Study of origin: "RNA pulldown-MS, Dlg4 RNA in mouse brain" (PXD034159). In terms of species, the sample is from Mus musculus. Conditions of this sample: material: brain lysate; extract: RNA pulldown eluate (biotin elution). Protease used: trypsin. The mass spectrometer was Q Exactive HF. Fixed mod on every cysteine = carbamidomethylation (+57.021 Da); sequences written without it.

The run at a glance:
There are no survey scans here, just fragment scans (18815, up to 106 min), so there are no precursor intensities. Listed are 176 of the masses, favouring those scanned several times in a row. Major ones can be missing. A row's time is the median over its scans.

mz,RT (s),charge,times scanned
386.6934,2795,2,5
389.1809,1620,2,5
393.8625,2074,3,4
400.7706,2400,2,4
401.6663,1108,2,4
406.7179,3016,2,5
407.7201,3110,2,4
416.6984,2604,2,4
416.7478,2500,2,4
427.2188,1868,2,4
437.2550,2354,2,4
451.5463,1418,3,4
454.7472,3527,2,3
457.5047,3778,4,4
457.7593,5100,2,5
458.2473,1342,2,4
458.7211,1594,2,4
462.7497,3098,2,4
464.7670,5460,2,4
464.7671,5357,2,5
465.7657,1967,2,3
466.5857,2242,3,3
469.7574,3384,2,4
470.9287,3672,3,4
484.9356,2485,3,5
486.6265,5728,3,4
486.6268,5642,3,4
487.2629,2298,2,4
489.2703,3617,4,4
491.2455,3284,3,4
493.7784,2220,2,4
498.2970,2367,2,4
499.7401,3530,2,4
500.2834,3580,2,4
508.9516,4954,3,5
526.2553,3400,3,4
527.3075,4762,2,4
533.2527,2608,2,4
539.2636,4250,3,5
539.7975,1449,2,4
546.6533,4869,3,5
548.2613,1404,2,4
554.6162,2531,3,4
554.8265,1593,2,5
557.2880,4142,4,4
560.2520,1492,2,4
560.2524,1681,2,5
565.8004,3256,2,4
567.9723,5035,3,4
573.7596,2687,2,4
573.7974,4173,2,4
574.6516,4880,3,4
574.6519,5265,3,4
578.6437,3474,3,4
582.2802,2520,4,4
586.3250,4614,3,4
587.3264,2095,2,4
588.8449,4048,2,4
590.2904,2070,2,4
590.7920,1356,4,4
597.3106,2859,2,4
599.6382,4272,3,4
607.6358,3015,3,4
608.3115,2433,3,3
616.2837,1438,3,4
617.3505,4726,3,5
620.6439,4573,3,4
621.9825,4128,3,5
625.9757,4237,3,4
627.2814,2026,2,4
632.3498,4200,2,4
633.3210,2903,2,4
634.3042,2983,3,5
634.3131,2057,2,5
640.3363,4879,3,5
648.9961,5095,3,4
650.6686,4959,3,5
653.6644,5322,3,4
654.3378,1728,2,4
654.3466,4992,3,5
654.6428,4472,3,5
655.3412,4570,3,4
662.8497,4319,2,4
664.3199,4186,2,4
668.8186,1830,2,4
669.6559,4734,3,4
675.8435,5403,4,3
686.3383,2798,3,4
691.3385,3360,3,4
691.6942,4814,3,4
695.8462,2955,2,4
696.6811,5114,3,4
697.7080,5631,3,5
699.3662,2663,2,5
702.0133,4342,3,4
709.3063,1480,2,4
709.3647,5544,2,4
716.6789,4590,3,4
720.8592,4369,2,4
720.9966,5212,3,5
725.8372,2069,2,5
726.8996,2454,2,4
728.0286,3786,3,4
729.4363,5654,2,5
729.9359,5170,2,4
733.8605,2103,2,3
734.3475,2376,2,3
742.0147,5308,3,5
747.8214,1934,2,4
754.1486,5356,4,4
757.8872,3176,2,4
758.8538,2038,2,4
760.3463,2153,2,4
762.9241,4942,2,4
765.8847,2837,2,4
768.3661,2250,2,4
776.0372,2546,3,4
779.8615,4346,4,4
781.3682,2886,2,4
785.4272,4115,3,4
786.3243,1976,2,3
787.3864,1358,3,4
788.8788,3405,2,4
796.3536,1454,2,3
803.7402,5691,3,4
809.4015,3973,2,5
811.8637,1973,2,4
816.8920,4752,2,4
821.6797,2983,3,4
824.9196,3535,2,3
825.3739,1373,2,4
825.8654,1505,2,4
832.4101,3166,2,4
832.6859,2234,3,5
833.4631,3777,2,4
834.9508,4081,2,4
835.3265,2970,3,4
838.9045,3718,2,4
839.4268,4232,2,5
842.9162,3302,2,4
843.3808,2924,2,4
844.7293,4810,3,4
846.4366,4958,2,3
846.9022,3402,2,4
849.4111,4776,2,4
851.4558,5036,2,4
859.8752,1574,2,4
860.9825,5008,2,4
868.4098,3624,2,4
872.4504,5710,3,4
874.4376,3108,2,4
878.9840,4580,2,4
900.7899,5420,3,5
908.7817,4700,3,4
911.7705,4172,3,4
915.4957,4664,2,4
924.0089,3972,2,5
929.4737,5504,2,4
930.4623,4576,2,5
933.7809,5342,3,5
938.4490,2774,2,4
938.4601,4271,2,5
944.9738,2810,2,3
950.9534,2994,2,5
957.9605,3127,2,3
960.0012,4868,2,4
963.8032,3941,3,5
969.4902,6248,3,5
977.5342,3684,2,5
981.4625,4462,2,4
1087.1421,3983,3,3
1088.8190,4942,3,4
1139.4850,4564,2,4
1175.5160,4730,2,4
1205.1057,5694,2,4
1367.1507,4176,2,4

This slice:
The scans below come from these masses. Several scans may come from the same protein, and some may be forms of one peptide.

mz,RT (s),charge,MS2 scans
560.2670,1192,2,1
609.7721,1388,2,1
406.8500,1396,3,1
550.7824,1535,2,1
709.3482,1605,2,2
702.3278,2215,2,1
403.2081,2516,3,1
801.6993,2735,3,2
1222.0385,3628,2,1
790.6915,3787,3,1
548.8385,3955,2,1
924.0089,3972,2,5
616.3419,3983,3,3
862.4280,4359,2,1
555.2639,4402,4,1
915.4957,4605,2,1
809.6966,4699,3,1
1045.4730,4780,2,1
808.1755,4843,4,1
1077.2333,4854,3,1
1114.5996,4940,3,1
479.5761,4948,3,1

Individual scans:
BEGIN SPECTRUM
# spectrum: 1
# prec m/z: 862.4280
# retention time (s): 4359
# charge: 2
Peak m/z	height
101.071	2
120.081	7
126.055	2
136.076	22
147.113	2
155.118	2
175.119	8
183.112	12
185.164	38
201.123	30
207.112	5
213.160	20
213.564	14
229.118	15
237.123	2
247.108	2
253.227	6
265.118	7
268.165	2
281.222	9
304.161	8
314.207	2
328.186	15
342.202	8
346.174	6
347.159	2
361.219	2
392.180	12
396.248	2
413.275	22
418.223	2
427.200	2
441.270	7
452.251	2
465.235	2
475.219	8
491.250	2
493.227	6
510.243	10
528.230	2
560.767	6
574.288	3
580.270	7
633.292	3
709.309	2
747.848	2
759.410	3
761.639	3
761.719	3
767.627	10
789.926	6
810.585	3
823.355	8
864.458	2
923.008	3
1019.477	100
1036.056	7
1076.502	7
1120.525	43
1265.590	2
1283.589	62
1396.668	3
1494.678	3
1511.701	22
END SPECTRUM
Assignments: imm F (120.081), imm Y (136.076), y1 (175.119), a2 (185.164), int LN[+0.9840]-CO (201.123), b2 (213.160), int LN[+0.9840] (229.118), int YT-CO (237.123), int YT-H2O (247.108), int YT (265.118), y2 (304.161), b3 (328.186), int LN[+0.9840]L (342.202), int N[+0.9840]LY (392.180), a4 (413.275), b4 (441.270), int N[+0.9840]LYT (493.227), y8++ (510.243), y9++ (560.767), y4 (580.270), y10-H2O++ (633.292), y5 (709.309), y6 (823.355), y8 (1019.477), y9 (1120.525), y10 (1283.589), y11 (1396.668), y12-NH3 (1494.678), y12 (1511.701)
Leading candidate: VLN[+0.9840]LYTPVNEFEER - 99%
Protein: Unconventional myosin-Va (Myo5a, Q99104)

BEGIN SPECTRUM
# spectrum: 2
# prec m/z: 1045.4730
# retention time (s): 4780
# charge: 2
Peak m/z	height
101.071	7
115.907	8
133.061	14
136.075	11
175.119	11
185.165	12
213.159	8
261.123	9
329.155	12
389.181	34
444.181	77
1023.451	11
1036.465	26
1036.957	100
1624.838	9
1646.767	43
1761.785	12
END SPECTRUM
Assignments: y1 (175.119), b3 (329.155), b4 (444.181), parent-H2O++ (1036.465), parent-NH3++ (1036.957), y13 (1646.767), y14 (1761.785)
Leading candidate: RGDDFETVSFWLSNTCR - 60%
Protein: Unconventional myosin-Va (Myo5a, Q99104), if the peptide is right

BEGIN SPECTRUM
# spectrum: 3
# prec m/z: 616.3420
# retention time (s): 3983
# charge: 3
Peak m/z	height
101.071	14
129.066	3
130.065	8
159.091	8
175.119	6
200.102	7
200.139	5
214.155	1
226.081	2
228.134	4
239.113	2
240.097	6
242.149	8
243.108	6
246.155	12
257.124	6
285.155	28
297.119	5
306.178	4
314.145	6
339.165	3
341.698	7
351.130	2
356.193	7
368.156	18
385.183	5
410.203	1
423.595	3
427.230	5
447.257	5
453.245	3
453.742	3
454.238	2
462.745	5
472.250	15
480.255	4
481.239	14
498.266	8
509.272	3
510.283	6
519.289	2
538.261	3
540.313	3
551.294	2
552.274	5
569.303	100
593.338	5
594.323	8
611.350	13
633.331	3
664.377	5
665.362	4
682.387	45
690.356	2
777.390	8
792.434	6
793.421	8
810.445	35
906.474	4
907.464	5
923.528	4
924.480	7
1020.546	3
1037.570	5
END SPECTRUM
Assignments: a1 (101.071), y1 (175.119), int AQ (200.102), int NL-CO (200.139), int QL-CO (214.155), int NL (228.134), b2-H2O (239.113), b2-NH3 (240.097), int QL (242.149), int QN (243.108), y2 (246.155), b2 (257.124), y5++ (285.155), int AQN (314.145), y6++ (341.698), int QNL (356.193), b3-NH3 (368.156), b3 (385.183), int LAQN (427.230), y4-H2O (454.238), y4 (472.250), b4-H2O (480.255), b4-NH3 (481.239), b4 (498.266), y9-H2O++ (510.283), y9++ (519.289), y5-H2O (551.294), y5-NH3 (552.274), y5 (569.303), b5-H2O (593.338), b5-NH3 (594.323), b5 (611.350), b6-H2O (664.377), b6-NH3 (665.362), b6 (682.387), b7-H2O (792.434), b7-NH3 (793.421), b7 (810.445), b8-H2O (906.474), b8-NH3 (907.464), y8 (923.528), b8 (924.480), b9-NH3 (1020.546), b9 (1037.570)
Leading candidate: QQQLLAQNLQLPPEAR - 99%
Protein: Unconventional myosin-Va (Myo5a, Q99104)

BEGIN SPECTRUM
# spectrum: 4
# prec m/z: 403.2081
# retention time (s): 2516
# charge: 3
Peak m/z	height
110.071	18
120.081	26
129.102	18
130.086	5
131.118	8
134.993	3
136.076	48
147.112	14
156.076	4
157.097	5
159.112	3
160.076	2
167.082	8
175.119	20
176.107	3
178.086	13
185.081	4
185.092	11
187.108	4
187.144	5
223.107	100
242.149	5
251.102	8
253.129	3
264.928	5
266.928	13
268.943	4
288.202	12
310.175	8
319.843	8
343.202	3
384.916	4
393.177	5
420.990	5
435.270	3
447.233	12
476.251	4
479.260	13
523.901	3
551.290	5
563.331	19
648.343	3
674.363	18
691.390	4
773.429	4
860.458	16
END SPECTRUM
Assignments: imm H (110.071), y1-H2O (129.102), y1-NH3 (130.086), imm Y (136.076), y1 (147.112), int PS-CO (157.097), int SV-CO (159.112), int PS-H2O (167.082), int PS (185.092), int SV (187.108), a2 (223.107), b2 (251.102), y2 (310.175), y8+++ (319.843), y3 (447.233), y8++ (479.260), int PSVNIH (648.343), y5 (674.363), y6 (773.429), y7 (860.458)
Leading candidate: SYPSVNIHYK - 99%
Protein: C-Jun-amino-terminal kinase-interacting protein 3 (Mapk8ip3, Q9ESN9)

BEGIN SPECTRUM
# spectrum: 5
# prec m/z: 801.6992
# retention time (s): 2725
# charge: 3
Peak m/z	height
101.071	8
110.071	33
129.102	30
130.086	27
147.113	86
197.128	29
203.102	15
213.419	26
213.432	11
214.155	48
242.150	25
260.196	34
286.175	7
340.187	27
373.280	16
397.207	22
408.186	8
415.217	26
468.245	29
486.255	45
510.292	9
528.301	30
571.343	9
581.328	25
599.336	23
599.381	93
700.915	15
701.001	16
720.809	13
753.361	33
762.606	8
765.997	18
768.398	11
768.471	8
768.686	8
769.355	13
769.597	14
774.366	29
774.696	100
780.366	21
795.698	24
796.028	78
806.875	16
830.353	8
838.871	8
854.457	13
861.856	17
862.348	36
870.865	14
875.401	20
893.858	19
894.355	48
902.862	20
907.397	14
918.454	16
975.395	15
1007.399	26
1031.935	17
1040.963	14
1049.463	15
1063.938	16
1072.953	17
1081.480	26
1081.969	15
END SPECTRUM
Assignments: a1 (101.071), imm H (110.071), y1-H2O (129.102), y1-NH3 (130.086), y1 (147.113), a2 (214.155), b2 (242.150), y2 (260.196), int PEL (340.187), y3 (373.280), y5 (599.381), parent-CH4SO+++ (780.366), parent-H2O+++ (795.698), parent-NH3+++ (796.028), y14-CH4SO++ (806.875), y14-NH3++ (830.353), y14++ (838.871), y8-CH4SO (854.457), y15-CH4SO++ (875.401), b15-H2O++ (893.858), b15-NH3++ (894.355), b15++ (902.862), y15++ (907.397), y8 (918.454), b17-NH3++ (1007.399), b18-NH3++ (1063.938), y18-NH3++ (1072.953), y18++ (1081.480)
Leading candidate: QLNSFHSVM[+15.9949]CQHGM[+15.9949]DPELIK - 90%
Protein: Unconventional myosin-Va (Myo5a, Q99104)

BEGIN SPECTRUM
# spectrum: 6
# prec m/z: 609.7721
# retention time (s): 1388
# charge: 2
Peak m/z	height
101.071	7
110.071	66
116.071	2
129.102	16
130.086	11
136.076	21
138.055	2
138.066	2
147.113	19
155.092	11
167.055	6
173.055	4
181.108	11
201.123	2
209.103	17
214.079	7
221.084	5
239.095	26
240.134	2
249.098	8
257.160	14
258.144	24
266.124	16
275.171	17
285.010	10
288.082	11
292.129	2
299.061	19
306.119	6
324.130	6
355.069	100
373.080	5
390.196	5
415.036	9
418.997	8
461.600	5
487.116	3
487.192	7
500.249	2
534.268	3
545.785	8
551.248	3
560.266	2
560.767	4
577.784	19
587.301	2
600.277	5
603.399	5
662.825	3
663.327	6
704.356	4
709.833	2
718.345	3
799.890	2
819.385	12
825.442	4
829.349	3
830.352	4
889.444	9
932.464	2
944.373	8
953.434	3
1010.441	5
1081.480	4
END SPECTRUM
Assignments: imm Q (101.071), imm H (110.071), y1-H2O (129.102), y1-NH3 (130.086), imm Y (136.076), y1 (147.113), a2 (181.108), b2 (209.103), y2-H2O (257.160), y2-NH3 (258.144), y2 (275.171), b3-H2O (306.119), b3 (324.130), y3 (390.196), b4 (487.192), b5 (600.277), b7 (829.349), b8 (944.373), y8 (1010.441), y9 (1081.480)
Leading candidate: HADYLNDDQK - 99%
Protein: Unconventional myosin-Va (Myo5a, Q99104)

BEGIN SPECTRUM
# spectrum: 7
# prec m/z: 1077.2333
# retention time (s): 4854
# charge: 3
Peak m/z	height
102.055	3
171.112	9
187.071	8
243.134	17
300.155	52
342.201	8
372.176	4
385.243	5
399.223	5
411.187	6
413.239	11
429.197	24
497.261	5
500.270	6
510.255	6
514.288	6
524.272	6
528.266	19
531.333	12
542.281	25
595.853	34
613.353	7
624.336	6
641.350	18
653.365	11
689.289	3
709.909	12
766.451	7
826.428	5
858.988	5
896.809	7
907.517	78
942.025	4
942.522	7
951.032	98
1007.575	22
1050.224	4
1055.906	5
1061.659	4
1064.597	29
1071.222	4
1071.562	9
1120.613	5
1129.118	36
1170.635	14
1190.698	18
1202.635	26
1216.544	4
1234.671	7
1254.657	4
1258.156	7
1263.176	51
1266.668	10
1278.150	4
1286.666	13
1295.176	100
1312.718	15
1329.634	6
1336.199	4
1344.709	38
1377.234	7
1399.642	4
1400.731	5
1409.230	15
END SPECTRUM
Assignments: imm E (102.055), b2 (171.112), int GE (187.071), int EL (243.134), b3 (300.155), int LEV (342.201), int ELE (372.176), a4 (385.243), int LEVG (399.223), b4 (413.239), int GELE (429.197), a5 (514.288), b5-H2O (524.272), y9++ (531.333), b5 (542.281), y10++ (595.853), a6 (613.353), int PGQIID (624.336), b6 (641.350), y11++ (653.365), y12++ (709.909), y13++ (766.451), b8 (826.428), y15++ (858.988), y16++ (907.517), y17-H2O++ (942.025), y17-NH3++ (942.522), y17++ (951.032), y18++ (1007.575), parent-CH4SO+++ (1055.906), y9 (1061.659), y19++ (1064.597), parent-H2O+++ (1071.222), parent-NH3+++ (1071.562), y20-NH3++ (1120.613), y20++ (1129.118), y21-CH4SO++ (1170.635), y10 (1190.698), y21++ (1202.635), b11 (1216.544), y22-CH4SO++ (1234.671), y22-NH3++ (1258.156), y23-CH4SO++ (1263.176), y22++ (1266.668), y23-NH3++ (1286.666), y23++ (1295.176), y24-CH4SO++ (1312.718), b12 (1329.634), y24-NH3++ (1336.199), y24++ (1344.709), y25-CH4SO++ (1377.234), b13-NH3 (1399.642), y25++ (1409.230)
Leading candidate: IGELEVGQM[+15.9949]ENISPGQIIDEPIRPVNIPR - 99%
Protein: Unconventional myosin-Va (Myo5a, Q99104)

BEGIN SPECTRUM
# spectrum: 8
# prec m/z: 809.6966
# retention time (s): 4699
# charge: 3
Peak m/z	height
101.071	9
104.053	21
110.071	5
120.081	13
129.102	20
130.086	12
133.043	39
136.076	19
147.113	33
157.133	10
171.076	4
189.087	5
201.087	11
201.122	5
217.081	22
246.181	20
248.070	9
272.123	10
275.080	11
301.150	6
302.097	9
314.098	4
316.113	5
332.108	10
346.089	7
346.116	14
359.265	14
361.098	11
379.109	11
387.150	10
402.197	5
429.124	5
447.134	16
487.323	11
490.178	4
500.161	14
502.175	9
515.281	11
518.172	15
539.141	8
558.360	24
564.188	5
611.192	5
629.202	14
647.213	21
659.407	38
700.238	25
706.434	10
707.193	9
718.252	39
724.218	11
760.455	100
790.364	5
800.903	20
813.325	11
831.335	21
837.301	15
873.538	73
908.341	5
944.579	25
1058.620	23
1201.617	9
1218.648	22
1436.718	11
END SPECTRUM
Assignments: imm Q (101.071), imm M (104.053), y1-H2O (129.102), y1-NH3 (130.086), imm C(cam) (133.043), y1 (147.113), a2 (189.087), int AE (201.087), b2 (217.081), y2 (246.181), int CS (248.070), int AEA (272.123), int CN (275.080), int TAQ (301.150), int DDA (302.097), b3-H2O (314.098), int DAE (316.113), b3 (332.108), int DDD (346.089), int CNA (346.116), y3 (359.265), int CSM-H2O (361.098), int CSM (379.109), int DAEA (387.150), int TTAQ (402.197), b4-H2O (429.124), b4 (447.134), y4 (487.323), a5 (490.178), b5-H2O (500.161), b5 (518.172), int CSMC (539.141), y5 (558.360), b6-H2O (629.202), b6 (647.213), y6 (659.407), b7-H2O (700.238), b7 (718.252), y7 (760.455), y14-NH3++ (790.364), b8-H2O (813.325), b8 (831.335), y8 (873.538), y9 (944.579), y10 (1058.620), y11-NH3 (1201.617), y11 (1218.648), y13 (1436.718)
Leading candidate: TDDDAEAICSMCNALTTAQIVK - 99%
Protein: Unconventional myosin-Va (Myo5a, Q99104)

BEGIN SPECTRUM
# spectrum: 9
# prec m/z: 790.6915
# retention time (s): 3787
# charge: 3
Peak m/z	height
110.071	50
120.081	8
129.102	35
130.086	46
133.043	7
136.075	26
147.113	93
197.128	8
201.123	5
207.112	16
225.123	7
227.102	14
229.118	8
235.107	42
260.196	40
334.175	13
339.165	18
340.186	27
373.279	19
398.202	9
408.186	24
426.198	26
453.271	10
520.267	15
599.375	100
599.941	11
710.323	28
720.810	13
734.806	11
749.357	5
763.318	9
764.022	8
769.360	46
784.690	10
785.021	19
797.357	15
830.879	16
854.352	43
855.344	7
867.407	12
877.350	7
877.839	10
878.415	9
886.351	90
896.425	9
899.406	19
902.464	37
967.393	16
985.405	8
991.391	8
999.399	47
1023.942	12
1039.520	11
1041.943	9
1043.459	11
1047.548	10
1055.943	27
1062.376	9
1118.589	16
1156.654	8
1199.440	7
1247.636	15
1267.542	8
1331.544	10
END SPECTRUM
Compared with scan 5, the neutral mass is about 33.02 Da lighter. Shared peaks include scan 5's y1, y2, y3 and y5. Moved by the same mass, divided by the ion's charge: that scan's b15++ to 886.351.
Assignments: imm H (110.071), imm F (120.081), y1-H2O (129.102), y1-NH3 (130.086), imm C(cam) (133.043), y1 (147.113), a2 (197.128), b2-H2O (207.112), b2 (225.123), int PE (227.102), int SF (235.107), y2 (260.196), b3 (339.165), int PEL (340.186), y3 (373.279), a4 (398.202), b4-H2O (408.186), b4 (426.198), int PELI (453.271), y9++ (520.267), y5 (599.375), b6 (710.323), b12++ (734.806), b13++ (763.318), a7 (769.360), parent-H2O+++ (784.690), parent-NH3+++ (785.021), b7 (797.357), y14++ (830.879), y15-CH4SO++ (867.407), b15-H2O++ (877.350), b15-NH3++ (877.839), b8-H2O (878.415), b15++ (886.351), b8 (896.425), y15++ (899.406), y8 (902.464), b17++ (999.399), y9 (1039.520), b9 (1043.459), b18++ (1055.943), b11-CH4SO (1267.542), b11 (1331.544)
Leading candidate: [-17.0265]-QLNSFHSVM[+15.9949]CQHGMDPELIK - 99%
Protein: Unconventional myosin-Va (Myo5a, Q99104)

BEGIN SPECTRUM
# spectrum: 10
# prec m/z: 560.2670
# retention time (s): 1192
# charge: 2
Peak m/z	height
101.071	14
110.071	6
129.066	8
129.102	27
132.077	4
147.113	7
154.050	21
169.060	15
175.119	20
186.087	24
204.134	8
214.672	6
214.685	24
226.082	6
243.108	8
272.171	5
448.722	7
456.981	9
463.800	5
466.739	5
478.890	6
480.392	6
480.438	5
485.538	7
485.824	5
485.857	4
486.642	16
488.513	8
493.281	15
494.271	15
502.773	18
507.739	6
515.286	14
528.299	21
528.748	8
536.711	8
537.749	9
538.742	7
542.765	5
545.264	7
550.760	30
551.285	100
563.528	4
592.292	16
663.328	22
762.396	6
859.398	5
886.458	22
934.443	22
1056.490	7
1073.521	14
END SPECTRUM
Assignments: imm Q (101.071), y1-H2O (129.102), y1 (147.113), b2-NH3 (169.060), b2 (186.087), y2 (204.134), b3-NH3 (226.082), b3 (243.108), y6 (592.292), y7 (663.328), y8 (762.396), y10 (934.443)
Leading candidate: GQGDVATTAN[+0.9840]GK - 90%
Protein: C-Jun-amino-terminal kinase-interacting protein 3 (Mapk8ip3, Q9ESN9)

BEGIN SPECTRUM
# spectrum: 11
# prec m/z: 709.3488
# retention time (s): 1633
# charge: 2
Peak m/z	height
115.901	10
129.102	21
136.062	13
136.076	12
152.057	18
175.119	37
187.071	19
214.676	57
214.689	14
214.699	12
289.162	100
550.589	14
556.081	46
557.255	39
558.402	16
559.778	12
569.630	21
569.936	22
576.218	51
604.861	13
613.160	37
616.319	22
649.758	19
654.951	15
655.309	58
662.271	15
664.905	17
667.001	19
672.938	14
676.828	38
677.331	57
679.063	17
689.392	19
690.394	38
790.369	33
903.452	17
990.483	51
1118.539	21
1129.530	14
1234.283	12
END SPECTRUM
Assignments: y1 (175.119), b2 (187.071), y2 (289.162), y9++ (559.778), y10++ (616.319), y5 (662.271), y6 (790.369), y7 (903.452), y8 (990.483), y9 (1118.539), b10 (1129.530)
Leading candidate: GEIQSLKEEN[+0.9840]NR - 98%
Protein: Unconventional myosin-Va (Myo5a, Q99104)

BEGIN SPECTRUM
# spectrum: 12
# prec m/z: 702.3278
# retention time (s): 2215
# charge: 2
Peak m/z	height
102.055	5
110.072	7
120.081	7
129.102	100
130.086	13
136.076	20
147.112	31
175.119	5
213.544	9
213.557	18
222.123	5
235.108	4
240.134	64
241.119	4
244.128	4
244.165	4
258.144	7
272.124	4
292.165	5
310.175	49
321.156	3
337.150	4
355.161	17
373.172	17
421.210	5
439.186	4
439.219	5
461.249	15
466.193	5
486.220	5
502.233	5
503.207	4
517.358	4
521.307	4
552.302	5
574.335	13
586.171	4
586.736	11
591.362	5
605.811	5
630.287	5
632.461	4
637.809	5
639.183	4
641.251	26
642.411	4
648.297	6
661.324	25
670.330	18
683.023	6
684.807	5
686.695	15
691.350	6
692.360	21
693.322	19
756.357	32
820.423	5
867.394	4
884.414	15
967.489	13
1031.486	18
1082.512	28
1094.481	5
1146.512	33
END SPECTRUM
Assignments: a1 (102.055), imm F (120.081), y1-H2O (129.102), y1-NH3 (130.086), imm Y (136.076), y1 (147.112), b2-H2O (240.134), b2-NH3 (241.119), int KD (244.128), b2 (258.144), y2-H2O (292.165), y2 (310.175), b3-H2O (355.161), b3 (373.172), y3-H2O (421.210), y3 (439.219), b4-H2O (502.233), b4-NH3 (503.207), y4 (552.302), y10-CH4SO++ (605.811), b5-H2O (630.287), y10++ (637.809), b5 (648.297), parent-CH4SO++ (670.330), y6-CH4SO (692.360), parent-H2O++ (693.322), y6 (756.357), y7-CH4SO (820.423), y7-NH3 (867.394), y7 (884.414), y8-CH4SO (967.489), y8 (1031.486), y9-CH4SO (1082.512), b9 (1094.481), y9 (1146.512)
Leading candidate: EKDFQGM[+15.9949]LEYK - 99%
Protein: Unconventional myosin-Va (Myo5a, Q99104)

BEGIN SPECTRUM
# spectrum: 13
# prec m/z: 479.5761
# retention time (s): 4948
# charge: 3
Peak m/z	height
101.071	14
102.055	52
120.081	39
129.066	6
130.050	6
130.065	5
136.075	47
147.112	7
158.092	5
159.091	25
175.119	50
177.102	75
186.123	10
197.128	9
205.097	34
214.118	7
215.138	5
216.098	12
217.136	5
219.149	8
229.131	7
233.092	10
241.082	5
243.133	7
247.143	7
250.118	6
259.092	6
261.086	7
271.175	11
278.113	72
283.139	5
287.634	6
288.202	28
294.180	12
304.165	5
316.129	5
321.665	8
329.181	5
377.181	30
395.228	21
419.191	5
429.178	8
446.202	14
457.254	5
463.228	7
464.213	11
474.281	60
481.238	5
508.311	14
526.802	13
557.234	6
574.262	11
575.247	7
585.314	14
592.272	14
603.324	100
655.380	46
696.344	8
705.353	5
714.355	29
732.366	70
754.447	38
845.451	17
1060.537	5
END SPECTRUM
Assignments: imm Q (101.071), imm E (102.055), imm Y (136.075), y1-NH3 (158.092), imm W (159.091), y1 (175.119), int NV-CO (186.123), int NV (214.118), int LE-CO (215.138), int SQ (216.098), y3-NH3++ (229.131), int EE-H2O (241.082), int LE (243.133), a2 (250.118), int EE (259.092), b2-NH3 (261.086), y2-NH3 (271.175), b2 (278.113), y2 (288.202), int EW (316.129), int SQL (329.181), b3 (377.181), b4-H2O (446.202), y3-NH3 (457.254), b4 (464.213), y3 (474.281), b5-H2O (574.262), b5-NH3 (575.247), y4-H2O (585.314), b5 (592.272), y4 (603.324), b6 (705.353), y5-H2O (714.355), y5 (732.366), y6 (845.451), y8 (1060.537)
Leading candidate: YNVSQLEEWLR - 99%
Protein: Unconventional myosin-Va (Myo5a, Q99104)
Probable second peptide in the scan: GFVFITFK, 2+, precursor 479.77. Ions: y1 (147.112), b2 (205.097), y2 (294.180), b3 (304.165), y3 (395.228), y4 (508.311), y5 (655.380), y6 (754.447)

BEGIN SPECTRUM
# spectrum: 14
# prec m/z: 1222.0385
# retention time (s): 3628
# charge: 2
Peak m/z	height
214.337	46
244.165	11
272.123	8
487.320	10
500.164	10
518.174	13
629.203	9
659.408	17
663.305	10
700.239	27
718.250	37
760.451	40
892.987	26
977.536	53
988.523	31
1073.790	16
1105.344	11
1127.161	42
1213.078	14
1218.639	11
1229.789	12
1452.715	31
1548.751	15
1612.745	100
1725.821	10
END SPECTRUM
Compared with scan 8, this peptide measures about 15.99 Da heavier. Recurring here: scan 8's b5, b7, y4, y6, y7 and y11. Shifted by that mass: scan 8's y13 to 1452.715.
Assignments: int AEA (272.123), y4 (487.320), b5-H2O (500.164), b5 (518.174), b6-H2O (629.203), y6 (659.408), b7-H2O (700.239), b7 (718.250), y7 (760.451), y11 (1218.639), y13 (1452.715), y14-CH4SO (1548.751), y14 (1612.745), y15 (1725.821)
Leading candidate: TDDDAEAICSM[+15.9949]CNALTTAQIVK - 90%
Protein: Unconventional myosin-Va (Myo5a, Q99104)

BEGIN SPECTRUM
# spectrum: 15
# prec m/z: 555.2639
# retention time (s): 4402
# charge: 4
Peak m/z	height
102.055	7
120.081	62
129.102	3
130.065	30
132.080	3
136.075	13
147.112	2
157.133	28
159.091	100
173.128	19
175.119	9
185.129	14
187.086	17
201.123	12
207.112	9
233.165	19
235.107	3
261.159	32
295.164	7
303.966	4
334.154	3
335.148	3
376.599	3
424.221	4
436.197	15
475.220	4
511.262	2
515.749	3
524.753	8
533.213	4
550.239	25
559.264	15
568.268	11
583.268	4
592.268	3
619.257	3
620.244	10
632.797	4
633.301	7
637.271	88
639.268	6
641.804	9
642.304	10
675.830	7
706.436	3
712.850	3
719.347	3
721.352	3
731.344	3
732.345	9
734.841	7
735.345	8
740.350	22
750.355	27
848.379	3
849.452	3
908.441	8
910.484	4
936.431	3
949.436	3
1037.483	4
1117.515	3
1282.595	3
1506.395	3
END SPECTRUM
Assignments: imm E (102.055), imm F (120.081), imm W (159.091), int TV-CO (173.128), y1 (175.119), int TV (201.123), int SF-CO (207.112), int SF (235.107), int FW (334.154), y2 (335.148), y3 (436.197), b8++ (475.220), b9-H2O++ (515.749), b9++ (524.753), y4-NH3 (533.213), y4 (550.239), b10-H2O++ (559.264), b10++ (568.268), y5-H2O (619.257), y5-NH3 (620.244), b11-H2O++ (632.797), b11-NH3++ (633.301), y5 (637.271), b11++ (641.804), b11++ isotope (642.304), b6 (719.347), y6-H2O (732.345), b12++ (734.841), b12++ isotope (735.345), y6 (750.355), b7 (848.379), y7 (936.431), b8 (949.436), b10-H2O (1117.515), b11 (1282.595)
Leading candidate: KRGDDFETVSFWLSNTCR - 99%
Protein: Unconventional myosin-Va (Myo5a, Q99104)

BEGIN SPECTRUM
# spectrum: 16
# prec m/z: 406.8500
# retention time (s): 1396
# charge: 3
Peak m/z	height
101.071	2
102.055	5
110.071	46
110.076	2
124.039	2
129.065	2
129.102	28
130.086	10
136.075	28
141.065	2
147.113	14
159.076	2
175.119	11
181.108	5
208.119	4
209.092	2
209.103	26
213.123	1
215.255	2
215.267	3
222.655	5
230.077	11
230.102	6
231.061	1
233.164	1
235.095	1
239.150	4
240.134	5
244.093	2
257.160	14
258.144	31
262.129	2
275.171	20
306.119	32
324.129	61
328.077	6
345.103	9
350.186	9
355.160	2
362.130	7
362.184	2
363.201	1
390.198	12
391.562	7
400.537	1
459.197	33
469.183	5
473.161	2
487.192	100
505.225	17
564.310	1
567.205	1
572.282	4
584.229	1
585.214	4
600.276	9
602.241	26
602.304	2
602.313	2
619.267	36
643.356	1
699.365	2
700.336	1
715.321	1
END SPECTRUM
The same neutral mass as scan 6, at another charge and at about the same time. Recurring here: that scan's b2, b3, b4, b5, y1, y2 and y3.
Assignments: imm Q (101.071), imm H (110.071), y1-H2O (129.102), y1-NH3 (130.086), imm Y (136.075), y1 (147.113), a2 (181.108), b2 (209.103), int ND (230.077), int DD (231.061), b4-H2O++ (235.095), int DQ (244.093), y2-H2O (257.160), y2-NH3 (258.144), y2 (275.171), b3-H2O (306.119), b3 (324.129), int NDD (345.103), y3 (390.198), a4 (459.197), b4-H2O (469.183), int NDDQ (473.161), b4 (487.192), y4 (505.225), a5 (572.282), b5 (600.276), y5-NH3 (602.241), y5 (619.267), y6-NH3 (715.321)
Leading candidate: HADYLNDDQK - 99%
Protein: Unconventional myosin-Va (Myo5a, Q99104)

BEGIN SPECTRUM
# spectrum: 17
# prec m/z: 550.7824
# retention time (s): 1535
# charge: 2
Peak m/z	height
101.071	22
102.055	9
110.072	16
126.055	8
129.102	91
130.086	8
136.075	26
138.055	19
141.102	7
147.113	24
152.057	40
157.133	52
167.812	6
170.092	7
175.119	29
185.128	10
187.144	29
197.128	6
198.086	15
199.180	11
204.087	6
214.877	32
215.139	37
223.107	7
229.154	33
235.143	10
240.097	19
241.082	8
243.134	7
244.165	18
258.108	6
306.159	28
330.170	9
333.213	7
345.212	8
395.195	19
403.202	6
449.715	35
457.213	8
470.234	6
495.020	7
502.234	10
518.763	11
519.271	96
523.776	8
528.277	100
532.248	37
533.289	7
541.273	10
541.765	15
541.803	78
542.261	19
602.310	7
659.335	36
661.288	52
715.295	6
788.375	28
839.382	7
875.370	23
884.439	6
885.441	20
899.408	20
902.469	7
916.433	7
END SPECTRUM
Assignments: imm Q (101.071), imm E (102.055), y1-H2O (129.102), y1-NH3 (130.086), y1 (147.113), a2 (157.133), b2 (185.128), y2-NH3 (229.154), y7++ (330.170), y3 (333.213), y9-H2O++ (449.715), y6 (602.310), y7 (659.335), y8 (788.375), y9-NH3 (899.408), y9 (916.433)
Leading candidate: AIQEGPGDSVK - 99%
Protein: Kinesin light chain 4 (Klc4, Q9DBS5)

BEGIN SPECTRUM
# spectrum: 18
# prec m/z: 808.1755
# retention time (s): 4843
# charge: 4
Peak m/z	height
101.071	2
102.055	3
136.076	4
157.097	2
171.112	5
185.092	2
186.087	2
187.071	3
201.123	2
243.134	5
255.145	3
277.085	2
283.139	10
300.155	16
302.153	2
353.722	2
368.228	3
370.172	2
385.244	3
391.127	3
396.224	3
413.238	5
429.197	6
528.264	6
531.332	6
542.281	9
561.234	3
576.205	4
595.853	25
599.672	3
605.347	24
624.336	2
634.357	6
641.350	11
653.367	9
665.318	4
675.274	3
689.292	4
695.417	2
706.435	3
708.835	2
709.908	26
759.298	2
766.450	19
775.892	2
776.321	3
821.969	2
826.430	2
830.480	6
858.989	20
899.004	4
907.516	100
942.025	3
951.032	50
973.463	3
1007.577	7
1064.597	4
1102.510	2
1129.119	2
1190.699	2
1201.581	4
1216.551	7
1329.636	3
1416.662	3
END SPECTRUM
Same neutral mass as scan 7, at another charge and at about the same time. The peaks in common include that scan's y12++, y13++, y15++, y16++, y17++, y18++, y19++ and y20++.
Assignments: imm Q (101.071), imm E (102.055), int VG (157.097), b2 (171.112), int SP (185.092), int GQ (186.087), int GE (187.071), int IS (201.123), int EL (243.134), y2-NH3 (255.145), int M[+15.9949]E (277.085), int PGQ (283.139), b3 (300.155), y3-NH3 (368.228), int SPGQ (370.172), a4 (385.244), int M[+15.9949]EN (391.127), int PGQI (396.224), b4 (413.238), int GELE (429.197), y9++ (531.332), b5 (542.281), y10++ (595.853), y16+++ (605.347), int PGQIID (624.336), y17+++ (634.357), b6 (641.350), y11++ (653.367), y6 (695.417), y12++ (709.908), y13++ (766.450), y14-NH3++ (821.969), b8 (826.430), y14++ (830.480), y15++ (858.989), y16-NH3++ (899.004), y16++ (907.516), y17-H2O++ (942.025), y17++ (951.032), b9 (973.463), y18++ (1007.577), y19++ (1064.597), b10 (1102.510), y20++ (1129.119), y10 (1190.699), b11 (1216.551), b12 (1329.636), b13 (1416.662)
Leading candidate: IGELEVGQM[+15.9949]ENISPGQIIDEPIRPVNIPR - 99%
Protein: Unconventional myosin-Va (Myo5a, Q99104)

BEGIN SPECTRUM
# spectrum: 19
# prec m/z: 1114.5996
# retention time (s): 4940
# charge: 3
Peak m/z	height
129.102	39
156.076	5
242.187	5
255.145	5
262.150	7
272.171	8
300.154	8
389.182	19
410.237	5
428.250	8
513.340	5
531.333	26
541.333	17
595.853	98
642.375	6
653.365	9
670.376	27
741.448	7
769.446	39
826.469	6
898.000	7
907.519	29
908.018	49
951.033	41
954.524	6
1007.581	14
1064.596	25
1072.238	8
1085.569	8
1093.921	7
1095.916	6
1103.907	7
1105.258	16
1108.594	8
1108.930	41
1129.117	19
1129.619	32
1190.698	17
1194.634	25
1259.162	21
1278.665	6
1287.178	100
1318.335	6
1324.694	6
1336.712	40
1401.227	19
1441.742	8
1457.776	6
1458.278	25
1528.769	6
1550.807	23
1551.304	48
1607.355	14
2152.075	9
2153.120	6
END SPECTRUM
Compared with scan 7, the neutral mass is about 112.10 Da heavier. Shared peaks include scan 7's y10, y10++, y11++, y16++, y17++, y18++, y19++ and y20++. Moved by the same mass: scan 7's b12 to 1441.742 (b13 here).
Assignments: b2 (242.187), y2-NH3 (255.145), y2 (272.171), int IGE (300.154), b4-H2O (410.237), b4 (428.250), a5 (513.340), y9++ (531.333), b5 (541.333), y10++ (595.853), y11++ (653.365), b6 (670.376), a7 (741.448), b7 (769.446), b8 (826.469), y16++ (907.519), y16++ isotope (908.018), y17++ (951.033), b9 (954.524), y18++ (1007.581), y19++ (1064.596), b10 (1085.569), parent-H2O+++ (1108.594), parent-NH3+++ (1108.930), y20++ (1129.117), y20++ isotope (1129.619), y10 (1190.698), y21++ (1194.634), y23-NH3++ (1278.665), y23++ (1287.178), y24++ (1336.712), y25++ (1401.227), b13 (1441.742), y26++ (1457.776), b14 (1528.769), y28++ (1550.807), y28++ isotope (1551.304), y29++ (1607.355), b20 (2152.075)
Leading candidate: KIGELEVGQMENISPGQIIDEPIRPVNIPR - 99%
Protein: Unconventional myosin-Va (Myo5a, Q99104)

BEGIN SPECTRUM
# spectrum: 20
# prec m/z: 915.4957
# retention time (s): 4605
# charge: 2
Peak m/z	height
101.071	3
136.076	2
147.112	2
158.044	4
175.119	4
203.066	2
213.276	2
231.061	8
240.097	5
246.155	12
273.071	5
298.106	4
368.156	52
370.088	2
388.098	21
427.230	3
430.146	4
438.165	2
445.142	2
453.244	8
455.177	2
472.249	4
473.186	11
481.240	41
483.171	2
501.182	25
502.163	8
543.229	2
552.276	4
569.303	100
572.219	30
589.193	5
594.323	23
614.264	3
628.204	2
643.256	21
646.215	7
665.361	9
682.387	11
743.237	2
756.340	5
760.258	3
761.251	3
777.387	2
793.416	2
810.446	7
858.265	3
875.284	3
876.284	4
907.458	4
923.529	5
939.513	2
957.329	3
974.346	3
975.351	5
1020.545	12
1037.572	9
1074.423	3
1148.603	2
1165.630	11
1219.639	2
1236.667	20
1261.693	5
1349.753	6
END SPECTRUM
Relative to scan 3, the neutral mass is about 17.03 Da lighter. Recurring here: scan 3's y1, y2, y4, y5 and y8. Shifted by that mass: that scan's b2 to 240.097, b3 to 368.156, b4 to 481.240, b5 to 594.323, b6 to 665.361.
Assignments: imm Q (101.071), y1 (175.119), b2 (240.097), y2 (246.155), b3 (368.156), int LAQN (427.230), a4 (453.244), y4 (472.249), b4 (481.240), y5-NH3 (552.276), y5 (569.303), b5 (594.323), b6 (665.361), y6 (682.387), b7 (793.416), y7 (810.446), b8 (907.458), y8 (923.529), b9 (1020.545), y9 (1037.572), b10 (1148.603), y10 (1165.630), y11-NH3 (1219.639), y11 (1236.667), b11 (1261.693), y12 (1349.753)
Leading candidate: [-17.0265]-QQQLLAQNLQLPPEAR - 99%
Protein: Unconventional myosin-Va (Myo5a, Q99104)

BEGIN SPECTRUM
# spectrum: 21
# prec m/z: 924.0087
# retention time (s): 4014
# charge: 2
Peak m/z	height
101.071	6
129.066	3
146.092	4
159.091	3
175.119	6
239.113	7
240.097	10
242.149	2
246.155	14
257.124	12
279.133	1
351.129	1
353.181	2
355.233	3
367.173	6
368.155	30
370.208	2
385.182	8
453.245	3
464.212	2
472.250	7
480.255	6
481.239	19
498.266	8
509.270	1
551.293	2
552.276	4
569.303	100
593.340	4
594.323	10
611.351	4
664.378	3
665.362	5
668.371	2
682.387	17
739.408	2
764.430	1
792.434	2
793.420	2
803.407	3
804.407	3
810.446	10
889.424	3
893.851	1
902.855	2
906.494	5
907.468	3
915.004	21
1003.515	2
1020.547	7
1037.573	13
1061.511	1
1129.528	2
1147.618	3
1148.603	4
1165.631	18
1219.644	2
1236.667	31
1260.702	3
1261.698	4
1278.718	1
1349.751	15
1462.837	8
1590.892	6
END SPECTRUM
The same neutral mass as scan 3, at another charge. Shared peaks include that scan's b5, b6, b7, b9, y1, y2, y4 and y5.
Assignments: a1 (101.071), y1 (175.119), b2-H2O (239.113), b2-NH3 (240.097), int QL (242.149), y2 (246.155), b2 (257.124), int QLL (355.233), b3-H2O (367.173), b3-NH3 (368.155), int QQL (370.208), b3 (385.182), y4 (472.250), b4-H2O (480.255), b4-NH3 (481.239), b4 (498.266), y5-H2O (551.293), y5-NH3 (552.276), y5 (569.303), b5-H2O (593.340), b5-NH3 (594.323), b5 (611.351), b6-H2O (664.378), b6-NH3 (665.362), b6 (682.387), b7-H2O (792.434), b7-NH3 (793.420), b7 (810.446), b8-NH3 (907.468), parent-H2O++ (915.004), b9-NH3 (1020.547), b9 (1037.573), b10-H2O (1147.618), b10-NH3 (1148.603), b10 (1165.631), y11-NH3 (1219.644), y11 (1236.667), b11-H2O (1260.702), b11-NH3 (1261.698), b11 (1278.718), y12 (1349.751), y13 (1462.837), y14 (1590.892)
Leading candidate: QQQLLAQNLQLPPEAR - 99%
Protein: Unconventional myosin-Va (Myo5a, Q99104)

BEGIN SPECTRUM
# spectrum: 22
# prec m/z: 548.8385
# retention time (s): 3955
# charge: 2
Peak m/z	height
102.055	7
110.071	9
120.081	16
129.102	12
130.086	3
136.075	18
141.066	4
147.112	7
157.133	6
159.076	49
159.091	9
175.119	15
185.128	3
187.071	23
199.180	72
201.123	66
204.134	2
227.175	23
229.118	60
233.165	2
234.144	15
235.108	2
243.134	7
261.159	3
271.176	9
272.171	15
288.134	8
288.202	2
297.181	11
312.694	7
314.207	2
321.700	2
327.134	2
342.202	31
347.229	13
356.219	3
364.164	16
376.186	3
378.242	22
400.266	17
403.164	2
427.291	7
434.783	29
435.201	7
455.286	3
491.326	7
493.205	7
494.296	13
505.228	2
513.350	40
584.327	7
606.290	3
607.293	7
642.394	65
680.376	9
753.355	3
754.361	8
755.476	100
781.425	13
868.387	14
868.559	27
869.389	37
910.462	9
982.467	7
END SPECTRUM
Assignments: imm E (102.055), y1 (175.119), int LI-CO (199.180), a2 (201.123), int LI (227.175), b2 (229.118), int LE (243.134), y2 (272.171), y5-H2O++ (312.694), a3 (314.207), y5++ (321.700), b3 (342.202), int ILE (356.219), y6++ (378.242), y3 (400.266), a4 (427.291), y7++ (434.783), b4 (455.286), y8++ (491.326), y4 (513.350), b5 (584.327), y5 (642.394), y6 (755.476), y7 (868.559)
Leading candidate: N[+0.9840]LILELKPR - 99%
Protein: Unconventional myosin-Va (Myo5a, Q99104)

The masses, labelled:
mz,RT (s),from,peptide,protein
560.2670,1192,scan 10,GQGDVATTAN[+0.9840]GK,Mapk8ip3
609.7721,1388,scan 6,HADYLNDDQK,Myo5a
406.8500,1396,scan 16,HADYLNDDQK,Myo5a
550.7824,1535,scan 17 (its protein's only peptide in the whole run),AIQEGPGDSVK,Klc4 (rests on one peptide)
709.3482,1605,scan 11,GEIQSLKEEN[+0.9840]NR,Myo5a
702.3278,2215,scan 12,EKDFQGM[+15.9949]LEYK,Myo5a
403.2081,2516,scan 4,SYPSVNIHYK,Mapk8ip3
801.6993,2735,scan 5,QLNSFHSVM[+15.9949]CQHGM[+15.9949]DPELIK,Myo5a
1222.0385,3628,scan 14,TDDDAEAICSM[+15.9949]CNALTTAQIVK,Myo5a
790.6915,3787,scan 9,[-17.0265]-QLNSFHSVM[+15.9949]CQHGMDPELIK,Myo5a
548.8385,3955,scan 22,N[+0.9840]LILELKPR,Myo5a
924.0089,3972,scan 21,QQQLLAQNLQLPPEAR,Myo5a
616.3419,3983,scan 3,QQQLLAQNLQLPPEAR,Myo5a
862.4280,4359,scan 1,VLN[+0.9840]LYTPVNEFEER,Myo5a
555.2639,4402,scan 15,KRGDDFETVSFWLSNTCR,Myo5a
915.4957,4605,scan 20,[-17.0265]-QQQLLAQNLQLPPEAR,Myo5a
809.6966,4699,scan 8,TDDDAEAICSMCNALTTAQIVK,Myo5a
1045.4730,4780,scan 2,RGDDFETVSFWLSNTCR (uncertain),"Myo5a, if the peptide is right"
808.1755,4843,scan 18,IGELEVGQM[+15.9949]ENISPGQIIDEPIRPVNIPR,Myo5a
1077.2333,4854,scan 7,IGELEVGQM[+15.9949]ENISPGQIIDEPIRPVNIPR,Myo5a
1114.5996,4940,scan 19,KIGELEVGQMENISPGQIIDEPIRPVNIPR,Myo5a
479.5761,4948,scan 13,YNVSQLEEWLR,Myo5a

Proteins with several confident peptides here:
- Scans 1, 3, 5, 6, 7, 8, 9, 11, 12, 13, 14, 15, 16, 18, 19, 20, 21 and 22: 12 peptides of Unconventional myosin-Va (Myo5a, Q99104). These scans cover residues 1342-1369, 1437-1466, 1468-1478, 1488-1496, 1517-1526, 1544-1561, 1665-1684, 1719-1729 and 1758-1793 of its 1853 residues. Scan 2 may belong here too.
- Scans 4 and 10: 2 peptides of C-Jun-amino-terminal kinase-interacting protein 3 (Mapk8ip3, Q9ESN9). These scans cover residues 593-602 and 875-886 of its 1337 residues.